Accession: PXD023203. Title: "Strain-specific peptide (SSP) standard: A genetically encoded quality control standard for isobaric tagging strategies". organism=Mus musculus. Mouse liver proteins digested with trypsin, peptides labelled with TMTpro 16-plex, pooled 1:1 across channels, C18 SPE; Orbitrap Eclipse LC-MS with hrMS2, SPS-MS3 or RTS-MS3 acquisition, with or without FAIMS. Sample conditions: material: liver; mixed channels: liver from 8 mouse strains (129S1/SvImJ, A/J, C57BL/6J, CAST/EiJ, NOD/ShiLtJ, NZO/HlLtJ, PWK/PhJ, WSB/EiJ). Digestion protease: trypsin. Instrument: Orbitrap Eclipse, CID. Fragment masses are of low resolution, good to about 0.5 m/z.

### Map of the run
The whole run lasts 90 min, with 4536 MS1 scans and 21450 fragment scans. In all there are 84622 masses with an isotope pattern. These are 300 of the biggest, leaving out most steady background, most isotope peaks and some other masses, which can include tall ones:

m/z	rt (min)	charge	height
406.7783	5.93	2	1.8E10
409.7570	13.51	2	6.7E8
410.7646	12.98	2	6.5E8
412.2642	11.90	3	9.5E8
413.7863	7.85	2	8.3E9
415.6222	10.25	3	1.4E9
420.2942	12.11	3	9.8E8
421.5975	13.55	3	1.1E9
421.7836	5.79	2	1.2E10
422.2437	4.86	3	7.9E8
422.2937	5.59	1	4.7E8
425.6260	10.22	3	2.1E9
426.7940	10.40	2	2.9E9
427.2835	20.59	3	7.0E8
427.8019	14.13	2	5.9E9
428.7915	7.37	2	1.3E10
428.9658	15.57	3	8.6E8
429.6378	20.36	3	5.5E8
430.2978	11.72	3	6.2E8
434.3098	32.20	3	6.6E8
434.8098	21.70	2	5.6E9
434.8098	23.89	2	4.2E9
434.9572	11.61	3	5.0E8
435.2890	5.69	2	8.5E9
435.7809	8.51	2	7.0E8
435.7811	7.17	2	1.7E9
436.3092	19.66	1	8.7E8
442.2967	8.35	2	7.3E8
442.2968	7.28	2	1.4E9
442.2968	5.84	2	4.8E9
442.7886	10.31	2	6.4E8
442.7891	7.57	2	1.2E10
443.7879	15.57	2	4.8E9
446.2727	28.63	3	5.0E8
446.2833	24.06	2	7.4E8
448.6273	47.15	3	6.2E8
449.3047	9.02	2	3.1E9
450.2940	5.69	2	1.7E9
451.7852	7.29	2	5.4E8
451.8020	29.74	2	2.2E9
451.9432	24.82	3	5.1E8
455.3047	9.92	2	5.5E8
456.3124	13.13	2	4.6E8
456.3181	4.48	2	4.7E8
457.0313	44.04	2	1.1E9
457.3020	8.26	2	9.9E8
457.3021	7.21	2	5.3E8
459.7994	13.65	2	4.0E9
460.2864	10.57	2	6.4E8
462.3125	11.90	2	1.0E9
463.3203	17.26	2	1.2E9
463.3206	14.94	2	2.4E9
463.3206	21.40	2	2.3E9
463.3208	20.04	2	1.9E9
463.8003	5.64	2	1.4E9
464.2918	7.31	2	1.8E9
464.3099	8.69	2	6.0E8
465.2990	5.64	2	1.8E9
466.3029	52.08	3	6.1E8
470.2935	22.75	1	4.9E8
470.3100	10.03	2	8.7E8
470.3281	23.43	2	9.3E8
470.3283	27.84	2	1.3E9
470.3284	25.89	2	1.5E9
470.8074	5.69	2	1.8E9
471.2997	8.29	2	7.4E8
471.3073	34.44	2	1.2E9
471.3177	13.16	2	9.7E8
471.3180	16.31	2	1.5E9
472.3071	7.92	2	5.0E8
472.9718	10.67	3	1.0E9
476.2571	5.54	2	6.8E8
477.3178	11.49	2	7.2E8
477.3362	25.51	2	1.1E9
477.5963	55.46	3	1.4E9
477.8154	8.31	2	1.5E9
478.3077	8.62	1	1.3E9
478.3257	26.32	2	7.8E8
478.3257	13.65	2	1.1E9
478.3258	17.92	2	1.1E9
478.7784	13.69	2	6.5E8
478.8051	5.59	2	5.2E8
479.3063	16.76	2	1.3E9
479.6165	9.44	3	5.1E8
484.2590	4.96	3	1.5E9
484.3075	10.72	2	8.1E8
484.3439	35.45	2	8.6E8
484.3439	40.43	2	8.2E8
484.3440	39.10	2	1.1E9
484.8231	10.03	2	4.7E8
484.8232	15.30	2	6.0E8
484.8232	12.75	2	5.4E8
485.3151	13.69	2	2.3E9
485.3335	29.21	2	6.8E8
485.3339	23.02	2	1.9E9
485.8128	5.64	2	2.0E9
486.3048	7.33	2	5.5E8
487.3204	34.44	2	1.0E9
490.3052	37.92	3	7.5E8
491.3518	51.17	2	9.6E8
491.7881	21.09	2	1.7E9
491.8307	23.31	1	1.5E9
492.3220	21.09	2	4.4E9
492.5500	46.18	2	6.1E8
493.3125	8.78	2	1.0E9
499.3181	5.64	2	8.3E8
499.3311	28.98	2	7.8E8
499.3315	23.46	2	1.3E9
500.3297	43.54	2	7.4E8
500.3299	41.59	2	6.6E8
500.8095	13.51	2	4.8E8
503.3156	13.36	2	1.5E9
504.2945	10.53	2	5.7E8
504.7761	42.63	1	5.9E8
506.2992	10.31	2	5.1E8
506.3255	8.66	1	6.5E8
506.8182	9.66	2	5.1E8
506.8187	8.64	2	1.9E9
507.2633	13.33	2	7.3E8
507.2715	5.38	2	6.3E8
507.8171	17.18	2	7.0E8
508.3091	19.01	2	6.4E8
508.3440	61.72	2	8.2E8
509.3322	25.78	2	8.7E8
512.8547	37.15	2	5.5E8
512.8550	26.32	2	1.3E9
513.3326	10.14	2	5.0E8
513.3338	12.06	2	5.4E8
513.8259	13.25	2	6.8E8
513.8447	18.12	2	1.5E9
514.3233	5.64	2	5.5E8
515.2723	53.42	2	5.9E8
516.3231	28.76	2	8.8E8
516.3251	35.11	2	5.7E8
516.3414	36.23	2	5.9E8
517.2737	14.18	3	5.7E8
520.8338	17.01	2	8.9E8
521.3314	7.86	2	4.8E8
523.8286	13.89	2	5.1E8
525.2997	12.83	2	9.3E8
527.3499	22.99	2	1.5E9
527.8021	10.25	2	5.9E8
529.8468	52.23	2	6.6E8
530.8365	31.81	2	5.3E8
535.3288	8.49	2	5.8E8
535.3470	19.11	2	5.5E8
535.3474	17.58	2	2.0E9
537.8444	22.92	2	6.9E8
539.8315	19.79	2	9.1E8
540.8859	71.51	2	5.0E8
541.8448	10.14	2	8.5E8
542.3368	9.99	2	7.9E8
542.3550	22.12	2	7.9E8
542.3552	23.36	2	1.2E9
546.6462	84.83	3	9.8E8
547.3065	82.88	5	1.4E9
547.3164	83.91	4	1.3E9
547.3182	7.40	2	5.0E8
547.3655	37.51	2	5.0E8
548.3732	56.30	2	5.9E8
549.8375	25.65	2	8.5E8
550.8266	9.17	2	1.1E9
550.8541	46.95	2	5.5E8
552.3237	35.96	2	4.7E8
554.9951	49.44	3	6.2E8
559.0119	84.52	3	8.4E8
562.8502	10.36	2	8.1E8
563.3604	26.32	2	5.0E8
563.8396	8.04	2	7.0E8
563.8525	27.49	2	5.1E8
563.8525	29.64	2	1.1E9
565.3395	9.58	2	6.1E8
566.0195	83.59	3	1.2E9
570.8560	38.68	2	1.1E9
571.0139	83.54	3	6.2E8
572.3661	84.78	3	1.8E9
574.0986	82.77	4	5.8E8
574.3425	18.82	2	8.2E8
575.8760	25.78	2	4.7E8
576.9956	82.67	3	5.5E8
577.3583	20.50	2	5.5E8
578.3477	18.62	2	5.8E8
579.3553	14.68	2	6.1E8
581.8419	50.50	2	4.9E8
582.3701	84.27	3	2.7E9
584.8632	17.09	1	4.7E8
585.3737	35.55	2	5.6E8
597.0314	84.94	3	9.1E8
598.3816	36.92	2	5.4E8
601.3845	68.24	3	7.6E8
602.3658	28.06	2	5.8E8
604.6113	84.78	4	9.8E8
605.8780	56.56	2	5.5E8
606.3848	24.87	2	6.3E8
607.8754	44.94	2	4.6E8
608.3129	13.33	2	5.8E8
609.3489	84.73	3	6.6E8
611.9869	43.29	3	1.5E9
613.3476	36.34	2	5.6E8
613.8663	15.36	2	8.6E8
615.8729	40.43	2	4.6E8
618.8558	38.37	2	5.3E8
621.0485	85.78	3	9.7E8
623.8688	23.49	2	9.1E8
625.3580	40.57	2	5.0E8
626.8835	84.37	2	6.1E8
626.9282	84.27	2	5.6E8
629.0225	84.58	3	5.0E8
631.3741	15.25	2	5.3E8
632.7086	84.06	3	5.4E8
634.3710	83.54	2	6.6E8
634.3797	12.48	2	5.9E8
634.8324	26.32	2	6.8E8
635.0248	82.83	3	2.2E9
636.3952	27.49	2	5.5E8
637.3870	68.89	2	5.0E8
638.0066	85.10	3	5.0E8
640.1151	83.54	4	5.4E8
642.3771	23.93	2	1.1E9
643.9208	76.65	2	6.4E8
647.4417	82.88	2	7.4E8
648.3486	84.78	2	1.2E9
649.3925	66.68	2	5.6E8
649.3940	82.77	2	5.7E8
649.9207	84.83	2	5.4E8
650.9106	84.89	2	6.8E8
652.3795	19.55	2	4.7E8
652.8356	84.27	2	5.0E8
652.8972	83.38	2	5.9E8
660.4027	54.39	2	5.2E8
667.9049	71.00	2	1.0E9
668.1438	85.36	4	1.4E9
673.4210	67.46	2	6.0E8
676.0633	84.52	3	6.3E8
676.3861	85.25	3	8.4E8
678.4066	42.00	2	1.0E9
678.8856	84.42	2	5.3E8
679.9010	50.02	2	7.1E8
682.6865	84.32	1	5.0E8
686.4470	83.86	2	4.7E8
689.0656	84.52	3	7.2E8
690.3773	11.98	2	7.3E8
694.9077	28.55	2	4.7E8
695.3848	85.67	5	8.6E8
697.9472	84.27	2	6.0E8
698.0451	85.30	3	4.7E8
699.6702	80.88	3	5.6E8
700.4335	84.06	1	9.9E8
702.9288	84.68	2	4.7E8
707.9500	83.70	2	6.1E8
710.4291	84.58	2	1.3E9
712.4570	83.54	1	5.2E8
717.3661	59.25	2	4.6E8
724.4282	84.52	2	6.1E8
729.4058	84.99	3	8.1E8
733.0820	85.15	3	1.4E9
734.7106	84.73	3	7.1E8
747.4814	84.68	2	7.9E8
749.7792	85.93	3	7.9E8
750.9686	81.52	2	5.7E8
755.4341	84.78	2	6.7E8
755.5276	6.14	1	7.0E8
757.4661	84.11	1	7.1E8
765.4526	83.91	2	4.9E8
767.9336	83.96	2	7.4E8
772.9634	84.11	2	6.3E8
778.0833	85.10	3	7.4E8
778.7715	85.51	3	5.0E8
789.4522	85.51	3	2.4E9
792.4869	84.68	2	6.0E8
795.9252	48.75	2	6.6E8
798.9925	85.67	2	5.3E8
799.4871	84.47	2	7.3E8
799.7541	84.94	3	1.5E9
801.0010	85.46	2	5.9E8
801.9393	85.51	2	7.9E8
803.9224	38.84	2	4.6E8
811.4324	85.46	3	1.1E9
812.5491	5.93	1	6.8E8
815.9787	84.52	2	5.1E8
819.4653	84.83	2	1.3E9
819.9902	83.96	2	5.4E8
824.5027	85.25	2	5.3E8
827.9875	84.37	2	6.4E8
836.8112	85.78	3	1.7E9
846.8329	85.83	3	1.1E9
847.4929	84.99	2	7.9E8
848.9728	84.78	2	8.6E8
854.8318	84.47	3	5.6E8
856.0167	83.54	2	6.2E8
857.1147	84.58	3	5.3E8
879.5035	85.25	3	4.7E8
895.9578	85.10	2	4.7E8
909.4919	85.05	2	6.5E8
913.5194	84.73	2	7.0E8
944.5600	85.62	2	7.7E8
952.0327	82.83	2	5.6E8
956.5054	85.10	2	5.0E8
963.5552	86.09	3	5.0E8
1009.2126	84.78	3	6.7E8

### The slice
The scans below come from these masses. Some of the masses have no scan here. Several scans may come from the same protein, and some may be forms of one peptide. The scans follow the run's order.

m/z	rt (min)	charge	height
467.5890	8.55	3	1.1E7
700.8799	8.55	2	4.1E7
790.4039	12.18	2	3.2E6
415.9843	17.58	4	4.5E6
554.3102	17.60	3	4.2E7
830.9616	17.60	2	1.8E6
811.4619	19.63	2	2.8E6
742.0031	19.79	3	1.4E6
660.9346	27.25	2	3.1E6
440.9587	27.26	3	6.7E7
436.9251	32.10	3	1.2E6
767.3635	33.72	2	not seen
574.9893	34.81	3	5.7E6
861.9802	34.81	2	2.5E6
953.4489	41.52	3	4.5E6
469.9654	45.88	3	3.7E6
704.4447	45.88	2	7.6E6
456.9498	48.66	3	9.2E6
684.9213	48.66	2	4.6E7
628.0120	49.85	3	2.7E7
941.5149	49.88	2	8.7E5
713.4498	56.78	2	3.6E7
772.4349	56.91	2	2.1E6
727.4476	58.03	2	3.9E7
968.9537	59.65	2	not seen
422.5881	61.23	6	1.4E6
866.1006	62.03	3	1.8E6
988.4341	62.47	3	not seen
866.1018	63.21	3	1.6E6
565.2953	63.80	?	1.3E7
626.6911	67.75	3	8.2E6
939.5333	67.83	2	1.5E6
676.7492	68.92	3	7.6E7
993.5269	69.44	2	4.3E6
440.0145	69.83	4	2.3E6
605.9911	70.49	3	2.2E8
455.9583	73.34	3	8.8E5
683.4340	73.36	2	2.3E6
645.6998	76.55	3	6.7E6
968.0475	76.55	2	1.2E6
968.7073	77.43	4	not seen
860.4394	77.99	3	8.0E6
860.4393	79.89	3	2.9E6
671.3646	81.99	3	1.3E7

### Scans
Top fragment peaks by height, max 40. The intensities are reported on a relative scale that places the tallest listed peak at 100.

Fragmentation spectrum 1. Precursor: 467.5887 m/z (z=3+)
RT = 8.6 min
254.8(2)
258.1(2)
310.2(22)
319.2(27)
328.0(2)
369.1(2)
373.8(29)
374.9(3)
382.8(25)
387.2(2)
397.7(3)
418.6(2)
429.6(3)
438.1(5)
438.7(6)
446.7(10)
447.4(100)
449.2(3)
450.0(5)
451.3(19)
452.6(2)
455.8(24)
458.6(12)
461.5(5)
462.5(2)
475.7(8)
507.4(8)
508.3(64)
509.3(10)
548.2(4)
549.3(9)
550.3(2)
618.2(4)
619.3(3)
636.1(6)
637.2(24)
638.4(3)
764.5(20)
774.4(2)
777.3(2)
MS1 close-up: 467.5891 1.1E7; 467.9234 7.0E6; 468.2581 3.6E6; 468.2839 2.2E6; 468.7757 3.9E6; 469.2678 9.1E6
Peak labels: 451.3 y1 +K[TMTpro]; 508.3 y2 +G; 637.2 y3 +E; 549.3 b2 +[TMTpro]-DE; 636.1 b3 +S; 764.5 b4 +Q; 382.8 b4 2+; 447.4 b5 2+ +E; 475.7 b6 2+ +G; 618.2 b3-H2O; 373.8 b4-H2O 2+; 509.3 y2 M+1; 550.3 b2 M+1; 638.4 y3 M+1
Interpretation: [TMTpro]-DESQEGK[TMTpro] 95%
From: Succinate dehydrogenase [ubiquinone] iron-sulfur subunit, mitochondrial (Sdhb, Q9CQA3)

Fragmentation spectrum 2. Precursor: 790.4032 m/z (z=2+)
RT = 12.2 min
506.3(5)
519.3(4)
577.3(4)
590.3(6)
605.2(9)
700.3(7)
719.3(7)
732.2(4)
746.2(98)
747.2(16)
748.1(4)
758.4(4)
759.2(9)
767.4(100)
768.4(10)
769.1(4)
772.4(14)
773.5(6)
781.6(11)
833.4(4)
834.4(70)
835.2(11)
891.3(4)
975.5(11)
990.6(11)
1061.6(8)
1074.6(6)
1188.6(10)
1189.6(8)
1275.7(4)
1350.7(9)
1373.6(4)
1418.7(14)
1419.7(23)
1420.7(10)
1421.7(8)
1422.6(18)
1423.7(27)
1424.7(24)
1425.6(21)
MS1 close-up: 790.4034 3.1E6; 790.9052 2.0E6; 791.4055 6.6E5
Peak labels: 519.3 y4; 590.3 y5 +A; 746.2 y7 +GV; 975.5 y9 +ND; 1074.6 y10 +V; 1188.6 y11 +N; 506.3 b2 +[TMTpro]-SN; 605.2 b3 +V; 719.3 b4 +N; 834.4 b5 +D; 891.3 b6 +G; 990.6 b7 +V; 1061.6 b8 +A; 577.3 a3; 781.6 precursor-H2O 2+; 747.2 y7 M+1; 835.2 b5 M+1
Interpretation: [TMTpro]-SNVNDGVAQS[Formyl]TR 50%; else [TMTpro]-SNVNDGVAQST[Formyl]R 40%
From: Triosephosphate isomerase (Tpi1, P17751)

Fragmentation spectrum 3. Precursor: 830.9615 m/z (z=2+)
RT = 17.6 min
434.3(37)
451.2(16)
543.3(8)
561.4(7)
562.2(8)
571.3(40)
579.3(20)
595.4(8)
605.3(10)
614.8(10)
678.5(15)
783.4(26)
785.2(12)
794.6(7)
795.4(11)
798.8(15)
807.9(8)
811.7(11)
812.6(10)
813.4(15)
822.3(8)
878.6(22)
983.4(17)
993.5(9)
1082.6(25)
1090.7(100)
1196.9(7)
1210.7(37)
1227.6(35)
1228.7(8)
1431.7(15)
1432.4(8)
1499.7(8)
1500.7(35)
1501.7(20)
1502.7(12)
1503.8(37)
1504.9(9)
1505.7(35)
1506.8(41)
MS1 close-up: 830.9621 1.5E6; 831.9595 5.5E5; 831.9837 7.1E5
Peak labels: 451.2 y1 +K[TMTpro]; 579.3 y2 +Q; 678.5 y3 +V; 878.6 y5 +AE; 993.5 y6 +D; 1090.7 y7 +P; 1227.6 y8 +H; 434.3 b1 +[TMTpro]-E; 571.3 b2 +H; 783.4 b4 +PD; 983.4 b6 +AE; 1082.6 b7 +V; 1210.7 b8 +Q; 561.4 y2-H2O; 562.2 y2-NH3; 605.3 y8-H2O 2+; 543.3 a2; 822.3 precursor-H2O 2+; 1228.7 y8 M+1
Interpretation: [TMTpro]-EHPDAEVQK[TMTpro] 99%
From: Thiopurine S-methyltransferase (Tpmt, O55060)

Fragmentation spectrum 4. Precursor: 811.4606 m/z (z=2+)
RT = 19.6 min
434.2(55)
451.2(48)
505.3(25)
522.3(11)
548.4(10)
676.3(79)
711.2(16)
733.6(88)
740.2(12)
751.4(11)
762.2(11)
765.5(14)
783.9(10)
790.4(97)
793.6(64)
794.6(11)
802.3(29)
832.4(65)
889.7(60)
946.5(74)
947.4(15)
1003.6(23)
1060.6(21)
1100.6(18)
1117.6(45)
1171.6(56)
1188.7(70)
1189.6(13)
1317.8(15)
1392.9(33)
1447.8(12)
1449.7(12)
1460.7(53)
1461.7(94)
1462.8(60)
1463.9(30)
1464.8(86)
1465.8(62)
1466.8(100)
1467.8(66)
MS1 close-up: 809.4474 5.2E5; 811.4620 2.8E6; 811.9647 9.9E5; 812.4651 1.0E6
Peak labels: 451.2 y1 +K[TMTpro]; 522.3 y2 +A; 733.6 y5 +GPG; 790.4 y6 +G; 889.7 y7 +V; 946.5 y8 +G; 1003.6 y9 +G; 1060.6 y10 +G; 1117.6 y11 +G; 1188.7 y12 +A; 434.2 b1 +[TMTpro]-E; 505.3 b2 +A; 676.3 b5 +GGG; 832.4 b7 +GV; 1171.6 b12; 1100.6 b11 or y11-NH3; 802.3 precursor-H2O 2+; 947.4 y8 M+1; 1189.6 y12 M+1
Interpretation: [TMTpro]-EAGGGGVGGPGAK[TMTpro] 99%
From: SERPINE1 mRNA-binding protein 1 (Serbp1, Q9CY58)

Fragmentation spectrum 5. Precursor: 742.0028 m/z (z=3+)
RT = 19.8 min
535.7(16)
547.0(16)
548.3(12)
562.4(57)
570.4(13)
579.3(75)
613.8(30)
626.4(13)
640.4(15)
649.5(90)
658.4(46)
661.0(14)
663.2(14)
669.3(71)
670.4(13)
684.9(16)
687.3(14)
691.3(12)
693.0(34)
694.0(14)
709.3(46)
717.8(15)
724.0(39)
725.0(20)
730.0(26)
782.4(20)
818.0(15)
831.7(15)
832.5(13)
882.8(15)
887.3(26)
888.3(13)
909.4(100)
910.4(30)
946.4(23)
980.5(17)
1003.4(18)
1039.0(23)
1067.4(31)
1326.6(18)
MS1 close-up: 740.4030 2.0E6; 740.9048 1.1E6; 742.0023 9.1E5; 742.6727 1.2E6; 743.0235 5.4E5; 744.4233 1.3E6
Peak labels: 909.4 y9; 980.5 y10 +A; 1067.4 y11 +S; 562.4 b3 +[TMTpro]-AAD; 579.3 b9 2+; 658.4 b11 2+ +SA; 782.4 b13 2+ +PE[Cation:Na]; 818.0 b14 2+ +A; 882.8 b15 2+ +E; 946.4 b16 2+ +Q; 1003.4 b18 2+ +GG; 1039.0 b19 2+ +A; 613.8 b10-H2O 2+; 649.5 b11-H2O 2+; 910.4 y9 M+1
Interpretation: [TMTpro]-AADPPAENSSAPEAEQGGAE plus a sodium ion in place of a proton (+21.982 Da), site not determined 40%
From: Y-box-binding protein 1 (Ybx1, P62960), if the peptide is right

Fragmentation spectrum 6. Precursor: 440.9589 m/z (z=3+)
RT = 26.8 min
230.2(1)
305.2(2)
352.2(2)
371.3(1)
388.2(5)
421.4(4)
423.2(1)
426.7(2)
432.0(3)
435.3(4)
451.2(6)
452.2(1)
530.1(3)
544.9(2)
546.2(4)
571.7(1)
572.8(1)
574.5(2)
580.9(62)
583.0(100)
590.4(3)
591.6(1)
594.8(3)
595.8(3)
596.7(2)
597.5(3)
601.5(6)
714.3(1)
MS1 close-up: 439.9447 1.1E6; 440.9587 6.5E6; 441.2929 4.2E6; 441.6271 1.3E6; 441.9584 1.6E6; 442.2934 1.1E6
Peak labels: 451.2 y1 +K[TMTpro]; 432.0 y5 2+; 530.1 b3 +[TMTpro]-GPA; 714.3 b5 +AL; 590.4 y2-NH3; 452.2 y1 M+1
Interpretation: [TMTpro]-GPAALRK[TMTpro] 98%
From: Arginase-1 (Arg1, Q61176)

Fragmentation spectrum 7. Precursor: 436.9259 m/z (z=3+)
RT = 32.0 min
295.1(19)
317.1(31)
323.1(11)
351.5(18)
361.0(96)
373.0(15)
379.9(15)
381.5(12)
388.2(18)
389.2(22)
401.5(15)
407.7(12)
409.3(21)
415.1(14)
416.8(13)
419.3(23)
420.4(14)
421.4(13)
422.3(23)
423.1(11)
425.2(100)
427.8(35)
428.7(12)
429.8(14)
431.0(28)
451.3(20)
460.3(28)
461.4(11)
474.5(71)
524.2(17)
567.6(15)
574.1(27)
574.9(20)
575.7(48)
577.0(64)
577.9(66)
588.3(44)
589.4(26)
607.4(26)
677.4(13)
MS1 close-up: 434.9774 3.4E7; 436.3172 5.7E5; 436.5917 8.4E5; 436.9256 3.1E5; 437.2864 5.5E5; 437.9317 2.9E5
Peak labels: 361.0 y3 +VSR; 460.3 y4 +V; 588.3 y6 +GA; 351.5 y7 2+ +I; 607.4 b3 +[TMTpro]-SSQ; 389.2 b5 2+ +IG; 425.2 b6 2+ +A; 474.5 b7 2+ +V; 567.6 b9 2+ +VS; 451.3 a2; 461.4 y4 M+1
Interpretation: [TMTpro]-SSQIGAVVSR with an M+1 precursor 98%
From: Pyridoxine-5'-phosphate oxidase (Pnpo, Q91XF0)

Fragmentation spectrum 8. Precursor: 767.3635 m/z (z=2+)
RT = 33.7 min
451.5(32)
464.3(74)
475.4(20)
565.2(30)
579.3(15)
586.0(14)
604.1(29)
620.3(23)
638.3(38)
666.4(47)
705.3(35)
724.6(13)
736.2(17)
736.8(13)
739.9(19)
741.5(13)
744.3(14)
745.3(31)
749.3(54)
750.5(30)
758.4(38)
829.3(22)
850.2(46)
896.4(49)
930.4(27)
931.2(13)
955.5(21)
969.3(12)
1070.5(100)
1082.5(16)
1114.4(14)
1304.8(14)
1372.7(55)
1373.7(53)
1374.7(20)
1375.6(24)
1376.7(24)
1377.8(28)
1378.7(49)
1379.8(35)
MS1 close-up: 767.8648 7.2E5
Peak labels: 464.3 y4; 579.3 y5 +D; 896.4 y8 +TSE; 1082.5 y10 +AD; 638.3 b3 +[TMTpro]-FAD; 955.5 b6 +TSE; 1070.5 b7 +D; 620.3 b3-H2O; 758.4 precursor-H2O 2+
Interpretation: [TMTpro]-FADTSEDGMTR 90%
From: Dimethylaniline monooxygenase [N-oxide-forming] 4 (Fmo4, Q8VHG0)

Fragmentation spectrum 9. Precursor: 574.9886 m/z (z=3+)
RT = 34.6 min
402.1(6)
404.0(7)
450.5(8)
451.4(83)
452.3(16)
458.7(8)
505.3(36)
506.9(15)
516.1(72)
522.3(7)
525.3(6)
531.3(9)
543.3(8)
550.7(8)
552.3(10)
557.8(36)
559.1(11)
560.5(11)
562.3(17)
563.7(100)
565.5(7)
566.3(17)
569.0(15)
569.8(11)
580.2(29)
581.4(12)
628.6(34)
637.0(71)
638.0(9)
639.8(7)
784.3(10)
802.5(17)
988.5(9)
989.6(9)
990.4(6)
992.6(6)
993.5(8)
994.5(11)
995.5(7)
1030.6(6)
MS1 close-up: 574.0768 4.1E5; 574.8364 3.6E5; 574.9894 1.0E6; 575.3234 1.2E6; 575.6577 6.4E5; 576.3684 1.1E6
Peak labels: 451.4 y1 +K[TMTpro]; 580.2 y2 +E; 505.3 b2 +[TMTpro]-AE; 802.5 b5 +PAE; 458.7 b6 2+ +N; 1030.6 b7 +N; 516.1 b7 2+; 637.0 b9 2+ +LE; 562.3 y2-H2O; 552.3 y7-H2O 2+; 784.3 b5-H2O; 506.9 b7-H2O 2+; 569.0 precursor-H2O 3+; 452.3 y1 M+1; 581.4 y2 M+1
Interpretation: [TMTpro]-AEPAENNLEK[TMTpro] 99%
From: Aquaporin-9 (Aqp9, Q9JJJ3)

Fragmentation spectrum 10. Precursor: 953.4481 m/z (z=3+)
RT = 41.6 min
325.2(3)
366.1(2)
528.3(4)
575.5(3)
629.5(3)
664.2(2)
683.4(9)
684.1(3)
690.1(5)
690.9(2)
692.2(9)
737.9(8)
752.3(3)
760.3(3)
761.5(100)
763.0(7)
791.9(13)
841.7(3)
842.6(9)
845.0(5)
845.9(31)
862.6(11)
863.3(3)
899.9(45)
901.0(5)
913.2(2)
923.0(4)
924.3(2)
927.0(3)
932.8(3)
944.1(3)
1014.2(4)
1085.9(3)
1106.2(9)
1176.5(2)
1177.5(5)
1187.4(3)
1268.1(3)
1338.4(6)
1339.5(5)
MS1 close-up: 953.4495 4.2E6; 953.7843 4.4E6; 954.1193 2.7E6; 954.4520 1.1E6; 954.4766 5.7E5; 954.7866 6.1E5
Peak labels: 1106.2 b18 2+
Interpretation: [TMTpro]-EESC[Carbamidomethyl]VPASQETSLGQDTSDPASTR with an M+2 precursor 60%
From: A-kinase anchor protein 1, mitochondrial (Akap1, O08715), if the peptide is right

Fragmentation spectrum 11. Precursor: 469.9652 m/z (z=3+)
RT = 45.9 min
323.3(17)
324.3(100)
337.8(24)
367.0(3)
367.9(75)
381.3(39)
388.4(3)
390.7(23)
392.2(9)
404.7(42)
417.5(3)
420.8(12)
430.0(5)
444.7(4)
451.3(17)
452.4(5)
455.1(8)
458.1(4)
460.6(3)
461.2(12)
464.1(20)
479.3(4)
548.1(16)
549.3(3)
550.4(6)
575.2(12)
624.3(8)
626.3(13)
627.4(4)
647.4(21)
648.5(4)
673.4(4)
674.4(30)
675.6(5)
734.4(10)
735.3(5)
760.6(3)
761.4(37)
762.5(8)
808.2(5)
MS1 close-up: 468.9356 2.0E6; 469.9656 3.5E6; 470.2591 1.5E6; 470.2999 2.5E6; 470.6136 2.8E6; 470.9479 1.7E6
Peak labels: 451.3 y1 +K[TMTpro]; 550.4 y2 +V; 647.4 y3 +P; 324.3 y3 2+; 734.4 y4 +S; 367.9 y4 2+; 417.5 y5 2+ +V; 575.2 b3 +[TMTpro]-GNV; 674.4 b4 +V; 337.8 b4 2+; 761.4 b5 +S; 381.3 b5 2+; 479.3 b7 2+ +PV; 420.8 b6-H2O 2+; 464.1 precursor-H2O 3+; 452.4 y1 M+1; 648.5 y3 M+1; 675.6 b4 M+1; 735.3 y4 M+1; 762.5 b5 M+1
Interpretation: [TMTpro]-GNVVSPVK[TMTpro] 98%
From: Pro-cathepsin H (Ctsh, P49935)

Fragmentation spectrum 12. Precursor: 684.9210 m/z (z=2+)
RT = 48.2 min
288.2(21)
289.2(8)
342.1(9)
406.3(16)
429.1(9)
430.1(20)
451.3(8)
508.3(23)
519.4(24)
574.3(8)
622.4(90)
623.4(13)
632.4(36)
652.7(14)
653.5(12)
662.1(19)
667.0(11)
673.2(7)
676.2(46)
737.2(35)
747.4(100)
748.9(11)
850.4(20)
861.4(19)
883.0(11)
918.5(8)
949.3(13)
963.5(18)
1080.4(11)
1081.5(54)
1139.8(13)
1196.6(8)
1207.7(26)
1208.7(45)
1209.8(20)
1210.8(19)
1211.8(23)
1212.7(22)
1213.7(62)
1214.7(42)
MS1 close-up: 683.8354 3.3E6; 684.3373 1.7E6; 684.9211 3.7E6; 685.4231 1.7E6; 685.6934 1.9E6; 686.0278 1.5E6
Peak labels: 451.3 y1 +K[TMTpro]; 508.3 y2 +G; 622.4 y3 +N; 737.2 y4 +N[Deamidated]; 850.4 y5 +L; 963.5 y6 +I; 406.3 b1 +[TMTpro]-T; 519.4 b2 +I; 632.4 b3 +L; 747.4 b4 +N[Deamidated]; 861.4 b5 +N; 918.5 b6 +G; 676.2 precursor-H2O 2+; 623.4 y3 M+1
Interpretation: [TMTpro]-TILN[Deamidated]NGK[TMTpro] 95%; else [TMTpro]-TILNN[Deamidated]GK[TMTpro] 5%
From: Carbonic anhydrase 3 (Ca3, P16015)

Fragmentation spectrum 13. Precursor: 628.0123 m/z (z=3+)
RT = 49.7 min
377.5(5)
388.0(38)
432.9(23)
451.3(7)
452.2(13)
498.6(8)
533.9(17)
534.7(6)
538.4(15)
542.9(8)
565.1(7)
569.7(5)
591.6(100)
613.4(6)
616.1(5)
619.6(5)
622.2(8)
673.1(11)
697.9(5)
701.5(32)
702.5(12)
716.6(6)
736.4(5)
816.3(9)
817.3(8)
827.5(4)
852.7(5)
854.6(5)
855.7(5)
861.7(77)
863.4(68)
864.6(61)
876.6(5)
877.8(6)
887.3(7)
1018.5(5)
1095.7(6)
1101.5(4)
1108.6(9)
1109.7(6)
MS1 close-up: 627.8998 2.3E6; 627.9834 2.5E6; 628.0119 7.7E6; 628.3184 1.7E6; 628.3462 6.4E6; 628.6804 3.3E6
Peak labels: 451.3 y1 +K[TMTpro]; 538.4 y2 +S; 701.5 y3 +Y; 816.3 y4 +D; 1108.6 y6 +EY; 388.0 b4 2+; 452.2 b5 2+ +E; 533.9 b6 2+ +Y; 591.6 b7 2+ +D; 673.1 b8 2+ +Y; 716.6 b9 2+ +S; 702.5 y3 M+1; 1109.7 y6 M+1
Interpretation: [TMTpro]-VRVDEYDYSK[TMTpro] 99%
From: Succinate dehydrogenase [ubiquinone] flavoprotein subunit, mitochondrial (Sdha, Q8K2B3)

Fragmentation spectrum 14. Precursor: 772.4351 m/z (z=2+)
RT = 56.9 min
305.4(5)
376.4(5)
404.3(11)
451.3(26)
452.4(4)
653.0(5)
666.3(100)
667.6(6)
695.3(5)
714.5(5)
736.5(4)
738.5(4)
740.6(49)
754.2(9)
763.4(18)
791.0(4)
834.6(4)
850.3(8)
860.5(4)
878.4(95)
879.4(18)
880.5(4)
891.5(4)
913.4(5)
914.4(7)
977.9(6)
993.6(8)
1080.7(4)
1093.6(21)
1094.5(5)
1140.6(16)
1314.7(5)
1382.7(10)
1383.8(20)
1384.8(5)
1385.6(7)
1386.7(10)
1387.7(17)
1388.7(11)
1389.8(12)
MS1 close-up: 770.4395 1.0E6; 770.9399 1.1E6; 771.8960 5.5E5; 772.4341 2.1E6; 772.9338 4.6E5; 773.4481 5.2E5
Peak labels: 451.3 y1 +K[TMTpro]; 878.4 y5; 993.6 y6 +D; 1140.6 y7 +F; 404.3 b1 +[TMTpro]-V; 666.3 b3 +FD; 891.5 b5 +PQ; 1093.6 b7 +SD; 860.5 y5-H2O; 376.4 a1; 452.4 y1 M+1; 879.4 y5 M+1; 1094.5 b7 M+1
Interpretation: [TMTpro]-VFDPQSDK[TMTpro] 99%
From: Actin-related protein 2/3 complex subunit 3 (Arpc3, Q9JM76)

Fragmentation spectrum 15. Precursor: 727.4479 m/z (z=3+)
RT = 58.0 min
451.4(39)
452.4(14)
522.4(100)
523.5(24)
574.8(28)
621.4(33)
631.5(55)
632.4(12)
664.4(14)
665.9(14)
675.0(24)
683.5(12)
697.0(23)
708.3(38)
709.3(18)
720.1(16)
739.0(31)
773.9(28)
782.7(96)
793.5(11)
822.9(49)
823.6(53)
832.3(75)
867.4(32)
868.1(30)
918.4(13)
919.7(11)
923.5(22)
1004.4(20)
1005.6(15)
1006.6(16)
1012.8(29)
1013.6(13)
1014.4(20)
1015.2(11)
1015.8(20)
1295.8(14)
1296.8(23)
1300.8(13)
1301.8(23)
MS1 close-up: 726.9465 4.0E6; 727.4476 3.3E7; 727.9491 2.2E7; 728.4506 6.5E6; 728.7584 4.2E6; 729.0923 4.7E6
Peak labels: nothing assigned
Interpretation: none found

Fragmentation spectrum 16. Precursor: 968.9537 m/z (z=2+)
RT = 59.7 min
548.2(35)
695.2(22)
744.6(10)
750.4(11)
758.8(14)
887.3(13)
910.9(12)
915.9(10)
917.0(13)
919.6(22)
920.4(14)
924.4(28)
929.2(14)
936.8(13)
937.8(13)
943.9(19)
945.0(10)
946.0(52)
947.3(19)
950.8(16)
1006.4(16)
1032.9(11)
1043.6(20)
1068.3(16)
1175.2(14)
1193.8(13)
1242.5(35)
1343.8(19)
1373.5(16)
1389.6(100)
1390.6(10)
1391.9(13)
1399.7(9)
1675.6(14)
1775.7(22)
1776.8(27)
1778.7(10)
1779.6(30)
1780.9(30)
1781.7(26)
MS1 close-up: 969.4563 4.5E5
Peak labels: 1242.5 y11; 1389.6 y12 +F; 548.2 b2 +[TMTpro]-QD; 695.2 b3 +F; 1675.6 b12; 1390.6 y12 M+1
Interpretation: [TMTpro]-QDFPGQS[Formyl]SGFEYSR 15%; else [TMTpro]-QDFPGQSS[Formyl]GFEYSR 15%; else [TMTpro]-QDFPGQSSGFEYS[Formyl]R 5%
From: Cystathionine gamma-lyase (Cth, Q8VCN5), if the peptide is right

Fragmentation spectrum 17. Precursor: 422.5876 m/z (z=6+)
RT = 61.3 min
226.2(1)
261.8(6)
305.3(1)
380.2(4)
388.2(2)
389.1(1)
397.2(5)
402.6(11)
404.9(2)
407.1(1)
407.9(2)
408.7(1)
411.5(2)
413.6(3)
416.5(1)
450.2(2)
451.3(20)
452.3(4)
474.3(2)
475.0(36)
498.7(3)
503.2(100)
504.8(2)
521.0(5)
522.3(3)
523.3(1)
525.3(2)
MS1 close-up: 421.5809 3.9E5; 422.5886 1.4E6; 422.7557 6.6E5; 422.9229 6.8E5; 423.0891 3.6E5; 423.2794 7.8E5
Peak labels: nothing assigned
Interpretation: no reliable match

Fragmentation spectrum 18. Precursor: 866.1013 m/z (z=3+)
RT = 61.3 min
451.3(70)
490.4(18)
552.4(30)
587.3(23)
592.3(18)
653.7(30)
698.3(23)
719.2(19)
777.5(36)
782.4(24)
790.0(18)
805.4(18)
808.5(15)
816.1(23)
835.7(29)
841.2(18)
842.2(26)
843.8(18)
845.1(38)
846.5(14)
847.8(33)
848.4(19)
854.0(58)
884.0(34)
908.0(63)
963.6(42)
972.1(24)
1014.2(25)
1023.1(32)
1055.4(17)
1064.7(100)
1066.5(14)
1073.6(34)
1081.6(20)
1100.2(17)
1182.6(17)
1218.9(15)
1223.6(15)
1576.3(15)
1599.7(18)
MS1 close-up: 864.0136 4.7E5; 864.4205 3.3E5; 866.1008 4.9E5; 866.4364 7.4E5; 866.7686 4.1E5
Peak labels: 451.3 y1 +K[TMTpro]; 552.4 y2 +T; 653.7 y3 +T; 782.4 y4 +E; 805.4 b5; 1081.6 b7 +EF; 1182.6 b8 +T; 1599.7 b13; 908.0 b15 2+ +NT; 1023.1 b17 2+ +ET; 1073.6 b18 2+ +T; 1223.6 y9-NH3; 698.3 b11-H2O 2+; 848.4 b14-H2O 2+; 963.6 b16-H2O 2+; 1014.2 b17-H2O 2+; 1064.7 b18-H2O 2+; 592.3 y8 2+ or b8 2+
Interpretation: [TMTpro]-SENGLEFTSSGS[Formyl]ANTETTK[TMTpro] 35%; else [TMTpro]-SENGLEFTS[Formyl]SGSANTETTK[TMTpro] 20%; else [TMTpro]-SENGLEFTSS[Formyl]GSANTETTK[TMTpro] 20%; else [TMTpro]-SENGLEFTSSGSANT[Formyl]ETTK[TMTpro] 5%
From: Non-selective voltage-gated ion channel VDAC1 (Vdac1, Q60932)

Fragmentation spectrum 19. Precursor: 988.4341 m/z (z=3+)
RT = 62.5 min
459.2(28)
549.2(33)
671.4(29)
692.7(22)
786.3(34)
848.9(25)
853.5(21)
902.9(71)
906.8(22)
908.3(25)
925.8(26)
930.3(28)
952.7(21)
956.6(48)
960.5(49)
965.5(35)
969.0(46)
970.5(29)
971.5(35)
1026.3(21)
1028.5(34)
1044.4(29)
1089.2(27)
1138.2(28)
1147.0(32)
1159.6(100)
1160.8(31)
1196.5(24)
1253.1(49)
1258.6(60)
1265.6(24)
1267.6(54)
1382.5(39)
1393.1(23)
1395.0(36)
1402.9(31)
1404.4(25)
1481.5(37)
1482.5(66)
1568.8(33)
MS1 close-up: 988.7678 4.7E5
Peak labels: 459.2 y4; 671.4 y6 +VL; 786.3 y7 +D; 1044.4 y9 +EE; 1159.6 y10 +D; 1258.6 y11 +V; 1482.5 y13 +SH; 848.9 y15 2+ +DV; 906.8 y16 2+ +D; 1028.5 y18 2+ +ED; 1265.6 y22 2+; 549.2 b2 +[TMTpro]-ED; 908.3 b5 +EDD; 1267.6 b8 +EDD; 1382.5 b9 +D; 1481.5 b10 +V; 1568.8 b11 +S; 853.5 b12 2+ +H; 902.9 b13 2+ +V; 960.5 b14 2+ +D; 1089.2 b16 2+ +EE; 1147.0 b17 2+ +D; 1196.5 b18 2+ +V; 1253.1 b19 2+ +L; 1395.0 b22 2+ +GVQ; 1138.2 b17-H2O 2+; 1160.8 y10 M+1
Interpretation: [TMTpro]-EDEDDEDDDVSHVDEEDVLGVQR 99%
From: Peroxisomal membrane protein PEX14 (Pex14, Q9R0A0)

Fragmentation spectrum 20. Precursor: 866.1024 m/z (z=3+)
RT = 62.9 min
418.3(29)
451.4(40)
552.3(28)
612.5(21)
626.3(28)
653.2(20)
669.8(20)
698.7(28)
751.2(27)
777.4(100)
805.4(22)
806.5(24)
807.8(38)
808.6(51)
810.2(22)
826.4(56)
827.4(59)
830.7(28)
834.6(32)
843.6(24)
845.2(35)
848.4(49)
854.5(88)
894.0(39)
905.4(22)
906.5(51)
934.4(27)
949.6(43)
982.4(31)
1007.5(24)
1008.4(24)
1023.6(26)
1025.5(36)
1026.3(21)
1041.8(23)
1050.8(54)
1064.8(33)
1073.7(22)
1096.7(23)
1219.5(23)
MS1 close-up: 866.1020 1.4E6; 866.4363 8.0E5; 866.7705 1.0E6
Peak labels: 451.4 y1 +K[TMTpro]; 552.3 y2 +T; 810.2 y4 +ET[Formyl]; 1025.5 y6 +NT; 1096.7 y7 +A; 805.4 b5; 934.4 b6 +E; 751.2 b12 2+; 843.6 b14 2+ +AN; 894.0 b15 2+ +T; 1073.7 b18 2+ +ET[Formyl]T; 1007.5 y6-H2O; 1008.4 y6-NH3; 626.3 b9-H2O 2+; 669.8 b10-H2O 2+; 834.6 b14-H2O 2+; 949.6 b16-H2O 2+; 777.4 b13-H2O 2+ or a5; 1026.3 y6 M+1
Interpretation: [TMTpro]-SENGLEFTSSGSANTET[Formyl]TK[TMTpro] 30%; else [TMTpro]-SENGLEFTSSGSANT[Formyl]ETTK[TMTpro] 5%
From: Non-selective voltage-gated ion channel VDAC1 (Vdac1, Q60932), if the peptide is right

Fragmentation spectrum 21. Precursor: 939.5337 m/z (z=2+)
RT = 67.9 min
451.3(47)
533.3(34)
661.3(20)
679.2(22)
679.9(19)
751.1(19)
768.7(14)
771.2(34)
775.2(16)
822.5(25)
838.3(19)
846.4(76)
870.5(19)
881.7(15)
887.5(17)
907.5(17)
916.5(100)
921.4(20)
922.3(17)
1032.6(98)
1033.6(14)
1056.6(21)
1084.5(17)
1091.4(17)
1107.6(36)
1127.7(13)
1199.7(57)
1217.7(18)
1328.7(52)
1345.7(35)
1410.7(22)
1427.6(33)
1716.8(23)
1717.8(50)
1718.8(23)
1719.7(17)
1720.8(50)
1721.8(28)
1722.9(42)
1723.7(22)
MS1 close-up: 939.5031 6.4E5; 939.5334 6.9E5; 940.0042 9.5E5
Peak labels: 451.3 y1 +K[TMTpro]; 822.5 y5; 1032.6 y7 +PL; 1217.7 y10 +GGA; 1345.7 y11 +Q; 533.3 b2 +[TMTpro]-LD; 661.3 b3 +Q; 846.4 b6 +GGA; 1056.6 b8 +PL; 1127.7 b9 +A; 1427.6 b12 +GT[Formyl]N; 1328.7 y11-NH3; 1410.7 b12-NH3; 1033.6 y7 M+1
Interpretation: [TMTpro]-LDQGGAPLAGT[Formyl]NK[TMTpro] 85%
From: Fructose-bisphosphate aldolase B (Aldob, Q91Y97)

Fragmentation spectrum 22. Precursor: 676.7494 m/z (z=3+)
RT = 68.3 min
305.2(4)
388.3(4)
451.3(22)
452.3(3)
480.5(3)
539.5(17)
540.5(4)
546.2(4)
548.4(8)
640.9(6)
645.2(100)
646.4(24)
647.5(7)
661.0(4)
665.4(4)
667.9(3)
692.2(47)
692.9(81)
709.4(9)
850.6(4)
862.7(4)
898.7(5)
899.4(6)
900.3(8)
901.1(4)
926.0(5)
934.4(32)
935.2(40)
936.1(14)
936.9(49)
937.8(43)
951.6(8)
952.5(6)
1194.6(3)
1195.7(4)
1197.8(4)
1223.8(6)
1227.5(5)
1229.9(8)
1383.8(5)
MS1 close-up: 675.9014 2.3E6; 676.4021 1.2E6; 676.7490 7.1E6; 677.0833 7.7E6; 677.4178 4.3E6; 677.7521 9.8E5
Peak labels: 451.3 y1 +K[TMTpro]; 548.4 y2 +P; 645.2 y3 +P; 539.5 y4 2+ +K[TMTpro]; 951.6 b6; 1383.8 b7 +K[TMTpro]; 692.9 b7 2+; 452.3 y1 M+1; 646.4 y3 M+1; 952.5 b6 M+1
Interpretation: [TMTpro]-PGTDYLK[TMTpro]PPK[TMTpro] 75%
From: Arginase-1 (Arg1, Q61176), if the peptide is right

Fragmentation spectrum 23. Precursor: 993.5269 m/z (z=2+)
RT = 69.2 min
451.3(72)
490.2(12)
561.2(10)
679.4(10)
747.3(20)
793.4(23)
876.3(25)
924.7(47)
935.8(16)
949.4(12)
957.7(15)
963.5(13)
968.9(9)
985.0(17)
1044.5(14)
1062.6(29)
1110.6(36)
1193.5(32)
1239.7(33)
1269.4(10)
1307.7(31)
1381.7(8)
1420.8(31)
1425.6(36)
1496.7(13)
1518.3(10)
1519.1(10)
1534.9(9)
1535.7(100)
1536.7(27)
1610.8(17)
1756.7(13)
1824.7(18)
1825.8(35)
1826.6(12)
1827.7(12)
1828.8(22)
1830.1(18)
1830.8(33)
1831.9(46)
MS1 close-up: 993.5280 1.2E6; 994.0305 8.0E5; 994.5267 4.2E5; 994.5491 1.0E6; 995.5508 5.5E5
Peak labels: 451.3 y1 +K[TMTpro]; 679.4 y3 +LD; 793.4 y4 +N; 924.7 y5 +M; 1110.6 y7 +SV; 1239.7 y8 +E; 1425.6 y10 +GE; 1496.7 y11 +A; 1610.8 y12 +N; 490.2 b2 +[TMTpro]-AN; 561.2 b3 +A; 747.3 b5 +GE; 876.3 b6 +E; 963.5 b7 +S; 1062.6 b8 +V; 1193.5 b9 +M; 1307.7 b10 +N; 1420.8 b11 +L; 1535.7 b12 +D; 1044.5 b8-H2O; 1536.7 b12 M+1
Interpretation: [TMTpro]-ANAGEESVMNLDK[TMTpro] 99%
From: Succinate dehydrogenase [ubiquinone] flavoprotein subunit, mitochondrial (Sdha, Q8K2B3)

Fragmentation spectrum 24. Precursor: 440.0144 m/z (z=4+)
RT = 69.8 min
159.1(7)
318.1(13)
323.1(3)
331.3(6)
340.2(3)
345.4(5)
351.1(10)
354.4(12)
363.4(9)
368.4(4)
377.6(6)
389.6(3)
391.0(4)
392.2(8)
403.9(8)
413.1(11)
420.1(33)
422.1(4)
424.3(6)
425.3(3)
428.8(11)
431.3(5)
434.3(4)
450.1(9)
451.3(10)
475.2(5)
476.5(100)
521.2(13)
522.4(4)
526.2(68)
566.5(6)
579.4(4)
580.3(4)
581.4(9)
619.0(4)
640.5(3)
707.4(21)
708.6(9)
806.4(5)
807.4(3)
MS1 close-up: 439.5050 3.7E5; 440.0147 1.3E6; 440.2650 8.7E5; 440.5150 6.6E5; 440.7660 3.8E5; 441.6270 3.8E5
Peak labels: 451.3 y1 +K[TMTpro]; 363.4 y3 2+ +HH; 420.1 y4 2+ +L; 476.5 y5 2+ +I; 318.1 y5 3+; 526.2 y6 2+ +V; 351.1 y6 3+; 619.0 y7 2+ +W; 413.1 y7 3+; 392.2 b1 +[TMTpro]-S; 521.2 b2 +T[Formyl]; 707.4 b3 +W; 806.4 b4 +V; 403.9 b4 2+; 434.3 y1-NH3; 450.1 y8-H2O 3+; 354.4 b3 2+ or y3-H2O 2+; 159.1 imm W; 807.4 b4 M+1
Interpretation: [TMTpro]-ST[Formyl]WVILHHK[TMTpro] 75%; else [TMTpro]-S[Formyl]TWVILHHK[TMTpro] 15%
From: Cytochrome b5 (Cyb5a, P56395)

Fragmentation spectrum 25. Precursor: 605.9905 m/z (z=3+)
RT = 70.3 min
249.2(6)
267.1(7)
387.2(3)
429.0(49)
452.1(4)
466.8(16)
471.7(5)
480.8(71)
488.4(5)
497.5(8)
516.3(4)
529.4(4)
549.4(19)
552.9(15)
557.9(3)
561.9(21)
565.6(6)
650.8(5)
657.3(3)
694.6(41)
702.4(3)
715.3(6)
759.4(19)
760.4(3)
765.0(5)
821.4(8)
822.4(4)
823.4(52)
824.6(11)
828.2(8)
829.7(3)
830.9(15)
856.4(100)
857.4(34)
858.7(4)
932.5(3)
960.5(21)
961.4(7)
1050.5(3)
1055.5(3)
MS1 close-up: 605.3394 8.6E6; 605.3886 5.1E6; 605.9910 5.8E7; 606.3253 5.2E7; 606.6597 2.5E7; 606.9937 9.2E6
Peak labels: 387.2 y3 +VLR; 516.3 y4 +E; 702.4 y6 +GE; 759.4 y7 +G; 856.4 y8 +P; 429.0 y8 2+; 497.5 y9 2+ +H; 561.9 y10 2+ +E; 452.1 b1 +[TMTpro]-F; 694.6 b3 +LE; 823.4 b4 +E; 960.5 b5 +H; 480.8 b5 2+; 529.4 b6 2+ +P; 557.9 b7 2+ +G; 650.8 b9 2+ +GE; 715.3 b10 2+ +E; 765.0 b11 2+ +V; 821.4 b12 2+ +L; 488.4 y9-H2O 2+; 552.9 y10-H2O 2+; 932.5 a5; 760.4 y7 M+1; 824.6 b4 M+1; 857.4 y8 M+1; 961.4 b5 M+1
Interpretation: [TMTpro]-FLEEHPGGEEVLR 99%
From: Cytochrome b5 (Cyb5a, P56395)

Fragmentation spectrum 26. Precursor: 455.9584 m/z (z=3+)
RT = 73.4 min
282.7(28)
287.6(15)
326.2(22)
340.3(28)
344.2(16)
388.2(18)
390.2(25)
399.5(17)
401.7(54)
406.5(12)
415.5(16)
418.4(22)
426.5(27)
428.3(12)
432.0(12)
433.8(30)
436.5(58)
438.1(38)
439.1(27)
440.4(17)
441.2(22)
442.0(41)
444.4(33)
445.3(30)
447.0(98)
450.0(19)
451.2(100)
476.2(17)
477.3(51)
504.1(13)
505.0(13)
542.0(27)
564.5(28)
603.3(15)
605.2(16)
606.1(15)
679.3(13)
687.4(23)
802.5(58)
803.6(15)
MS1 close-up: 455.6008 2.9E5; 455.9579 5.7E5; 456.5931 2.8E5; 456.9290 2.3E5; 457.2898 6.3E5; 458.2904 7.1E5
Peak labels: 451.2 y1 +K[TMTpro]; 564.5 y2 +L; 282.7 y2 2+; 679.3 y3 +D; 340.3 y3 2+; 477.3 b2 +[TMTpro]-TA; 687.4 b4 +PL; 344.2 b4 2+; 802.5 b5 +D; 401.7 b5 2+; 803.6 b5 M+1
Interpretation: [TMTpro]-TAPLDLK[TMTpro] 98%
From: Histamine N-methyltransferase (Hnmt, Q91VF2)

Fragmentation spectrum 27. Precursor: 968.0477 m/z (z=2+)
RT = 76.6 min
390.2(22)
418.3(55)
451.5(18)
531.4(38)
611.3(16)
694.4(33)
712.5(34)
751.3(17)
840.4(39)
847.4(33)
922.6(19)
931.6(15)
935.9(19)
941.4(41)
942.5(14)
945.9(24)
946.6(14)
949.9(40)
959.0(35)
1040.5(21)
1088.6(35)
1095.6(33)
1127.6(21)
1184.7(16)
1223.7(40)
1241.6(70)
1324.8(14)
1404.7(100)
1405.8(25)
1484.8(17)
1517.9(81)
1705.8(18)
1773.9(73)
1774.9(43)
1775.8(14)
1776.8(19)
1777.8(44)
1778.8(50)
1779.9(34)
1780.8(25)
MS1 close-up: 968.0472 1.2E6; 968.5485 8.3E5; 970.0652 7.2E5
Peak labels: 451.5 y1 +K[TMTpro]; 611.3 y2 +C[Carbamidomethyl]; 712.5 y3 +T; 840.4 y5 +GA; 941.4 y6 +T; 1040.5 y7 +V; 1127.6 y8 +S; 1184.7 y9 +G; 1241.6 y10 +G; 1404.7 y11 +Y; 1517.9 y12 +I; 418.3 b1 +[TMTpro]-I; 531.4 b2 +I; 694.4 b3 +Y; 1095.6 b8; 1223.7 b10 +GA; 1324.8 b11 +T; 1484.8 b12 +C[Carbamidomethyl]; 390.2 a1; 959.0 precursor-H2O 2+; 942.5 y6 M+1; 1405.8 y11 M+1
Interpretation: [TMTpro]-IIYGGSVTGATC[Carbamidomethyl]K[TMTpro] 99%
From: Triosephosphate isomerase (Tpi1, P17751)

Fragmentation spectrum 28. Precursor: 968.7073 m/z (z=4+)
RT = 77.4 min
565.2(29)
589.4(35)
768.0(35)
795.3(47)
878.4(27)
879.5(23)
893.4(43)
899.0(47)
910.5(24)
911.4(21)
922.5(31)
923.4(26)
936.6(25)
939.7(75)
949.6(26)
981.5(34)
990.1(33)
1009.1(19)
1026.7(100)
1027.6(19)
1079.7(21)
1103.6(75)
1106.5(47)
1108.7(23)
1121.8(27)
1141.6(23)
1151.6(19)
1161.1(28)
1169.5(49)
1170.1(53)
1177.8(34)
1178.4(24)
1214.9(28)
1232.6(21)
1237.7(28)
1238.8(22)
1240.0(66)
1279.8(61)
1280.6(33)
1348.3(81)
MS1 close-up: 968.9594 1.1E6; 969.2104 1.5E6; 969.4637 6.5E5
Peak labels: nothing assigned
Interpretation: no peptide assigned

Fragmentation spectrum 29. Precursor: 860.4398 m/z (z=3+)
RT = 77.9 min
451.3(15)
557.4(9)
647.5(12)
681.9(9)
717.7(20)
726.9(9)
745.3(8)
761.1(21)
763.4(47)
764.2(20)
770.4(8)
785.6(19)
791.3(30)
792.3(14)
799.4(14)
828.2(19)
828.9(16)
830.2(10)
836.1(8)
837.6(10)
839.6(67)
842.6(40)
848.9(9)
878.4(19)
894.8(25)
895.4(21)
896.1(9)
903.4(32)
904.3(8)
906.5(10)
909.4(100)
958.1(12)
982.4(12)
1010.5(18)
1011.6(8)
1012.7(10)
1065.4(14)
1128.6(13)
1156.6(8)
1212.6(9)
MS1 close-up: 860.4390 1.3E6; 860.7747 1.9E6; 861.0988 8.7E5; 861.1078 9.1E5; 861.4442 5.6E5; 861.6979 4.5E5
Peak labels: 451.3 y1 +K[TMTpro]; 763.4 y5; 878.4 y6 +D; 1156.6 y8 +S[Formyl]Y; 799.4 y12 2+; 557.4 b2 +[TMTpro]-HD; 982.4 b6; 909.4 b13 2+; 1065.4 b17 2+; 745.3 y5-H2O; 842.6 b12-H2O 2+; 764.2 y5 M+1
Interpretation: [TMTpro]-HDPSLQPWSAS[Formyl]YDPGSAK[TMTpro] 10%; else [TMTpro]-HDPSLQPWS[Formyl]ASYDPGSAK[TMTpro] 10%; else [TMTpro]-HDPS[Formyl]LQPWSASYDPGSAK[TMTpro] 10%
From: Carbonic anhydrase 3 (Ca3, P16015), if the peptide is right

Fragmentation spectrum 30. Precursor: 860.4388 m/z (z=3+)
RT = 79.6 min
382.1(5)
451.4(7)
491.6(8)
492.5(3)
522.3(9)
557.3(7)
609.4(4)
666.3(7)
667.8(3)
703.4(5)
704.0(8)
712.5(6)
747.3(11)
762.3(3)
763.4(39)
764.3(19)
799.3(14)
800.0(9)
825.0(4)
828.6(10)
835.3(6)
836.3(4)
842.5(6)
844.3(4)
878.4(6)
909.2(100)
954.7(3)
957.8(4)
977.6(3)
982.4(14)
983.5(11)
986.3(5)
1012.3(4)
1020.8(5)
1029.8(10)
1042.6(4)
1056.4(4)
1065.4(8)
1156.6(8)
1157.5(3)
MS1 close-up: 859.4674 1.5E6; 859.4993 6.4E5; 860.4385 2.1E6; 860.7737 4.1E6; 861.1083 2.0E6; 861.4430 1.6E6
Peak labels: 451.4 y1 +K[TMTpro]; 522.3 y2 +A; 609.4 y3 +S; 666.3 y4 +G; 763.4 y5 +P; 878.4 y6 +D; 1156.6 y8 +S[Formyl]Y; 799.3 y12 2+; 557.3 b2 +[TMTpro]-HD; 982.4 b6; 712.5 b10 2+; 909.2 b13 2+ +S[Formyl]YD; 1029.8 b16 2+ +PGS; 764.3 y5 M+1; 1157.5 y8 M+1
Interpretation: [TMTpro]-HDPSLQPWSAS[Formyl]YDPGSAK[TMTpro] 85%
From: Carbonic anhydrase 3 (Ca3, P16015)

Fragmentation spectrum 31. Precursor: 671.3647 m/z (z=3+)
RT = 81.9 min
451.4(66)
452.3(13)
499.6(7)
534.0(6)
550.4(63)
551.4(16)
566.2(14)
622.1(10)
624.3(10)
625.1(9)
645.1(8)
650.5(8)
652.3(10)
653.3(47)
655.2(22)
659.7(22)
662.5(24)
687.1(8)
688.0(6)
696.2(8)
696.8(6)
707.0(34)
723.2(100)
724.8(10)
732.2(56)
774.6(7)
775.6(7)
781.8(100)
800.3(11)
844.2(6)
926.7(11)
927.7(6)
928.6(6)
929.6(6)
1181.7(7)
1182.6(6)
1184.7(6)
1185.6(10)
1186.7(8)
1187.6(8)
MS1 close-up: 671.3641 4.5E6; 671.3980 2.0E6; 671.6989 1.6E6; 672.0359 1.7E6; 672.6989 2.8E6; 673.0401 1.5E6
Peak labels: 451.4 y1 +K[TMTpro]; 550.4 y2 +V; 926.7 b6; 624.3 b9 2+ +TGY; 653.3 b10 2+ +G; 732.2 b12 2+ +SA; 781.8 b13 2+ +V; 534.0 b8-H2O 2+; 723.2 b12-H2O 2+; 452.3 y1 M+1; 551.4 y2 M+1; 927.7 b6 M+1
Interpretation: [TMTpro]-IGC[Carbamidomethyl]GFSTGYGSAVK[TMTpro] 80%
From: Alcohol dehydrogenase 1 (Adh1, P00329), if the peptide is right

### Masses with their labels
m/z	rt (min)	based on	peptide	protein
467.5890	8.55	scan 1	[TMTpro]-DESQEGK[TMTpro]	Sdhb
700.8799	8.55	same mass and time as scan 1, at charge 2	[TMTpro]-DESQEGK[TMTpro]	Sdhb
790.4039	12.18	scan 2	[TMTpro]-SNVNDGVAQS[Formyl]TR (site uncertain)	Tpi1
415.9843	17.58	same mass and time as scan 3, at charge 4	[TMTpro]-EHPDAEVQK[TMTpro]	Tpmt
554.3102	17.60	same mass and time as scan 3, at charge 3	[TMTpro]-EHPDAEVQK[TMTpro]	Tpmt
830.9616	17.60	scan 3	[TMTpro]-EHPDAEVQK[TMTpro]	Tpmt
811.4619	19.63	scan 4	[TMTpro]-EAGGGGVGGPGAK[TMTpro]	Serbp1
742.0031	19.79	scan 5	[TMTpro]-AADPPAENSSAPEAEQGGAE plus a sodium ion in place of a proton (+21.982 Da), site not determined (only a guess)	Ybx1, if the peptide is right
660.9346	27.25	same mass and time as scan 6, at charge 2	[TMTpro]-GPAALRK[TMTpro]	Arg1
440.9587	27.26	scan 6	[TMTpro]-GPAALRK[TMTpro]	Arg1
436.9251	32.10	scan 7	[TMTpro]-SSQIGAVVSR with an M+1 precursor	Pnpo
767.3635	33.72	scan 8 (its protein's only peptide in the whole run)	[TMTpro]-FADTSEDGMTR	Fmo4 (rests on one peptide)
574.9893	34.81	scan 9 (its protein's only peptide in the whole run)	[TMTpro]-AEPAENNLEK[TMTpro]	Aqp9 (rests on one peptide)
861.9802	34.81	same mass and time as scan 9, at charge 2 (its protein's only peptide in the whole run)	[TMTpro]-AEPAENNLEK[TMTpro]	Aqp9 (rests on one peptide)
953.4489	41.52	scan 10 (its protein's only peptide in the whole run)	[TMTpro]-EESC[Carbamidomethyl]VPASQETSLGQDTSDPASTR with an M+2 precursor (uncertain)	Akap1, if the peptide is right (rests on one peptide)
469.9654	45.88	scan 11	[TMTpro]-GNVVSPVK[TMTpro]	Ctsh
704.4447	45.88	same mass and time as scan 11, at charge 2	[TMTpro]-GNVVSPVK[TMTpro]	Ctsh
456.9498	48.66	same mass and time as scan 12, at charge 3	[TMTpro]-TILN[Deamidated]NGK[TMTpro] (site uncertain)	Ca3
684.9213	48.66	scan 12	[TMTpro]-TILN[Deamidated]NGK[TMTpro] (site uncertain)	Ca3
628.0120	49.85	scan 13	[TMTpro]-VRVDEYDYSK[TMTpro]	Sdha
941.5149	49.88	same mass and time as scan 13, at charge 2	[TMTpro]-VRVDEYDYSK[TMTpro]	Sdha
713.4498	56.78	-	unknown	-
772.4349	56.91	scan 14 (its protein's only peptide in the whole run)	[TMTpro]-VFDPQSDK[TMTpro]	Arpc3 (rests on one peptide)
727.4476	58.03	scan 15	unknown	-
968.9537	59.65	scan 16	[TMTpro]-QDFPGQS[Formyl]SGFEYSR (only a guess)	Cth, if the peptide is right
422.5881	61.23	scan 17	unknown	-
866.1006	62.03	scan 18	[TMTpro]-SENGLEFTSSGS[Formyl]ANTETTK[TMTpro] (site uncertain)	Vdac1
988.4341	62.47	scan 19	[TMTpro]-EDEDDEDDDVSHVDEEDVLGVQR	Pex14
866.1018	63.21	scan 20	[TMTpro]-SENGLEFTSSGSANTET[Formyl]TK[TMTpro] (only a guess)	Vdac1, if the peptide is right
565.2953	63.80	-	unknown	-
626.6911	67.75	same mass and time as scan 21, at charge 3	[TMTpro]-LDQGGAPLAGT[Formyl]NK[TMTpro]	Aldob
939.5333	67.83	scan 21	[TMTpro]-LDQGGAPLAGT[Formyl]NK[TMTpro]	Aldob
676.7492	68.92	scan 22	[TMTpro]-PGTDYLK[TMTpro]PPK[TMTpro] (uncertain)	Arg1, if the peptide is right
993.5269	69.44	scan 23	[TMTpro]-ANAGEESVMNLDK[TMTpro]	Sdha
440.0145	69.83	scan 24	[TMTpro]-ST[Formyl]WVILHHK[TMTpro] (site uncertain)	Cyb5a
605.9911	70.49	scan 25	[TMTpro]-FLEEHPGGEEVLR	Cyb5a
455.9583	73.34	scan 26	[TMTpro]-TAPLDLK[TMTpro]	Hnmt
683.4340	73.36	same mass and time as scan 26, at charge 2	[TMTpro]-TAPLDLK[TMTpro]	Hnmt
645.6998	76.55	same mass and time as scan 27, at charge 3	[TMTpro]-IIYGGSVTGATC[Carbamidomethyl]K[TMTpro]	Tpi1
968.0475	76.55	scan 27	[TMTpro]-IIYGGSVTGATC[Carbamidomethyl]K[TMTpro]	Tpi1
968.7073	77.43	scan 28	unknown	-
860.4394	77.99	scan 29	[TMTpro]-HDPSLQPWSAS[Formyl]YDPGSAK[TMTpro] (only a guess)	Ca3, if the peptide is right
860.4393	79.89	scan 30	[TMTpro]-HDPSLQPWSAS[Formyl]YDPGSAK[TMTpro]	Ca3
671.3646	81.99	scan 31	[TMTpro]-IGC[Carbamidomethyl]GFSTGYGSAVK[TMTpro] (uncertain)	Adh1, if the peptide is right

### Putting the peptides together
- Scans 2 and 27: 2 peptides of Triosephosphate isomerase (Tpi1, P17751). These scans cover residues 195-219 of its 249 residues.
- Scans 12 and 30: 2 peptides of Carbonic anhydrase 3 (Ca3, P16015). These scans cover residues 40-64 of its 260 residues. Scan 29 may belong here too.
- Scans 13 and 23: 2 peptides of Succinate dehydrogenase [ubiquinone] flavoprotein subunit, mitochondrial (Sdha, Q8K2B3). These scans cover residues 486-498 and 599-608 of its 664 residues.
- Scans 24 and 25: 2 peptides of Cytochrome b5 (Cyb5a, P56395). These scans cover residues 25-33 and 40-52 of its 134 residues.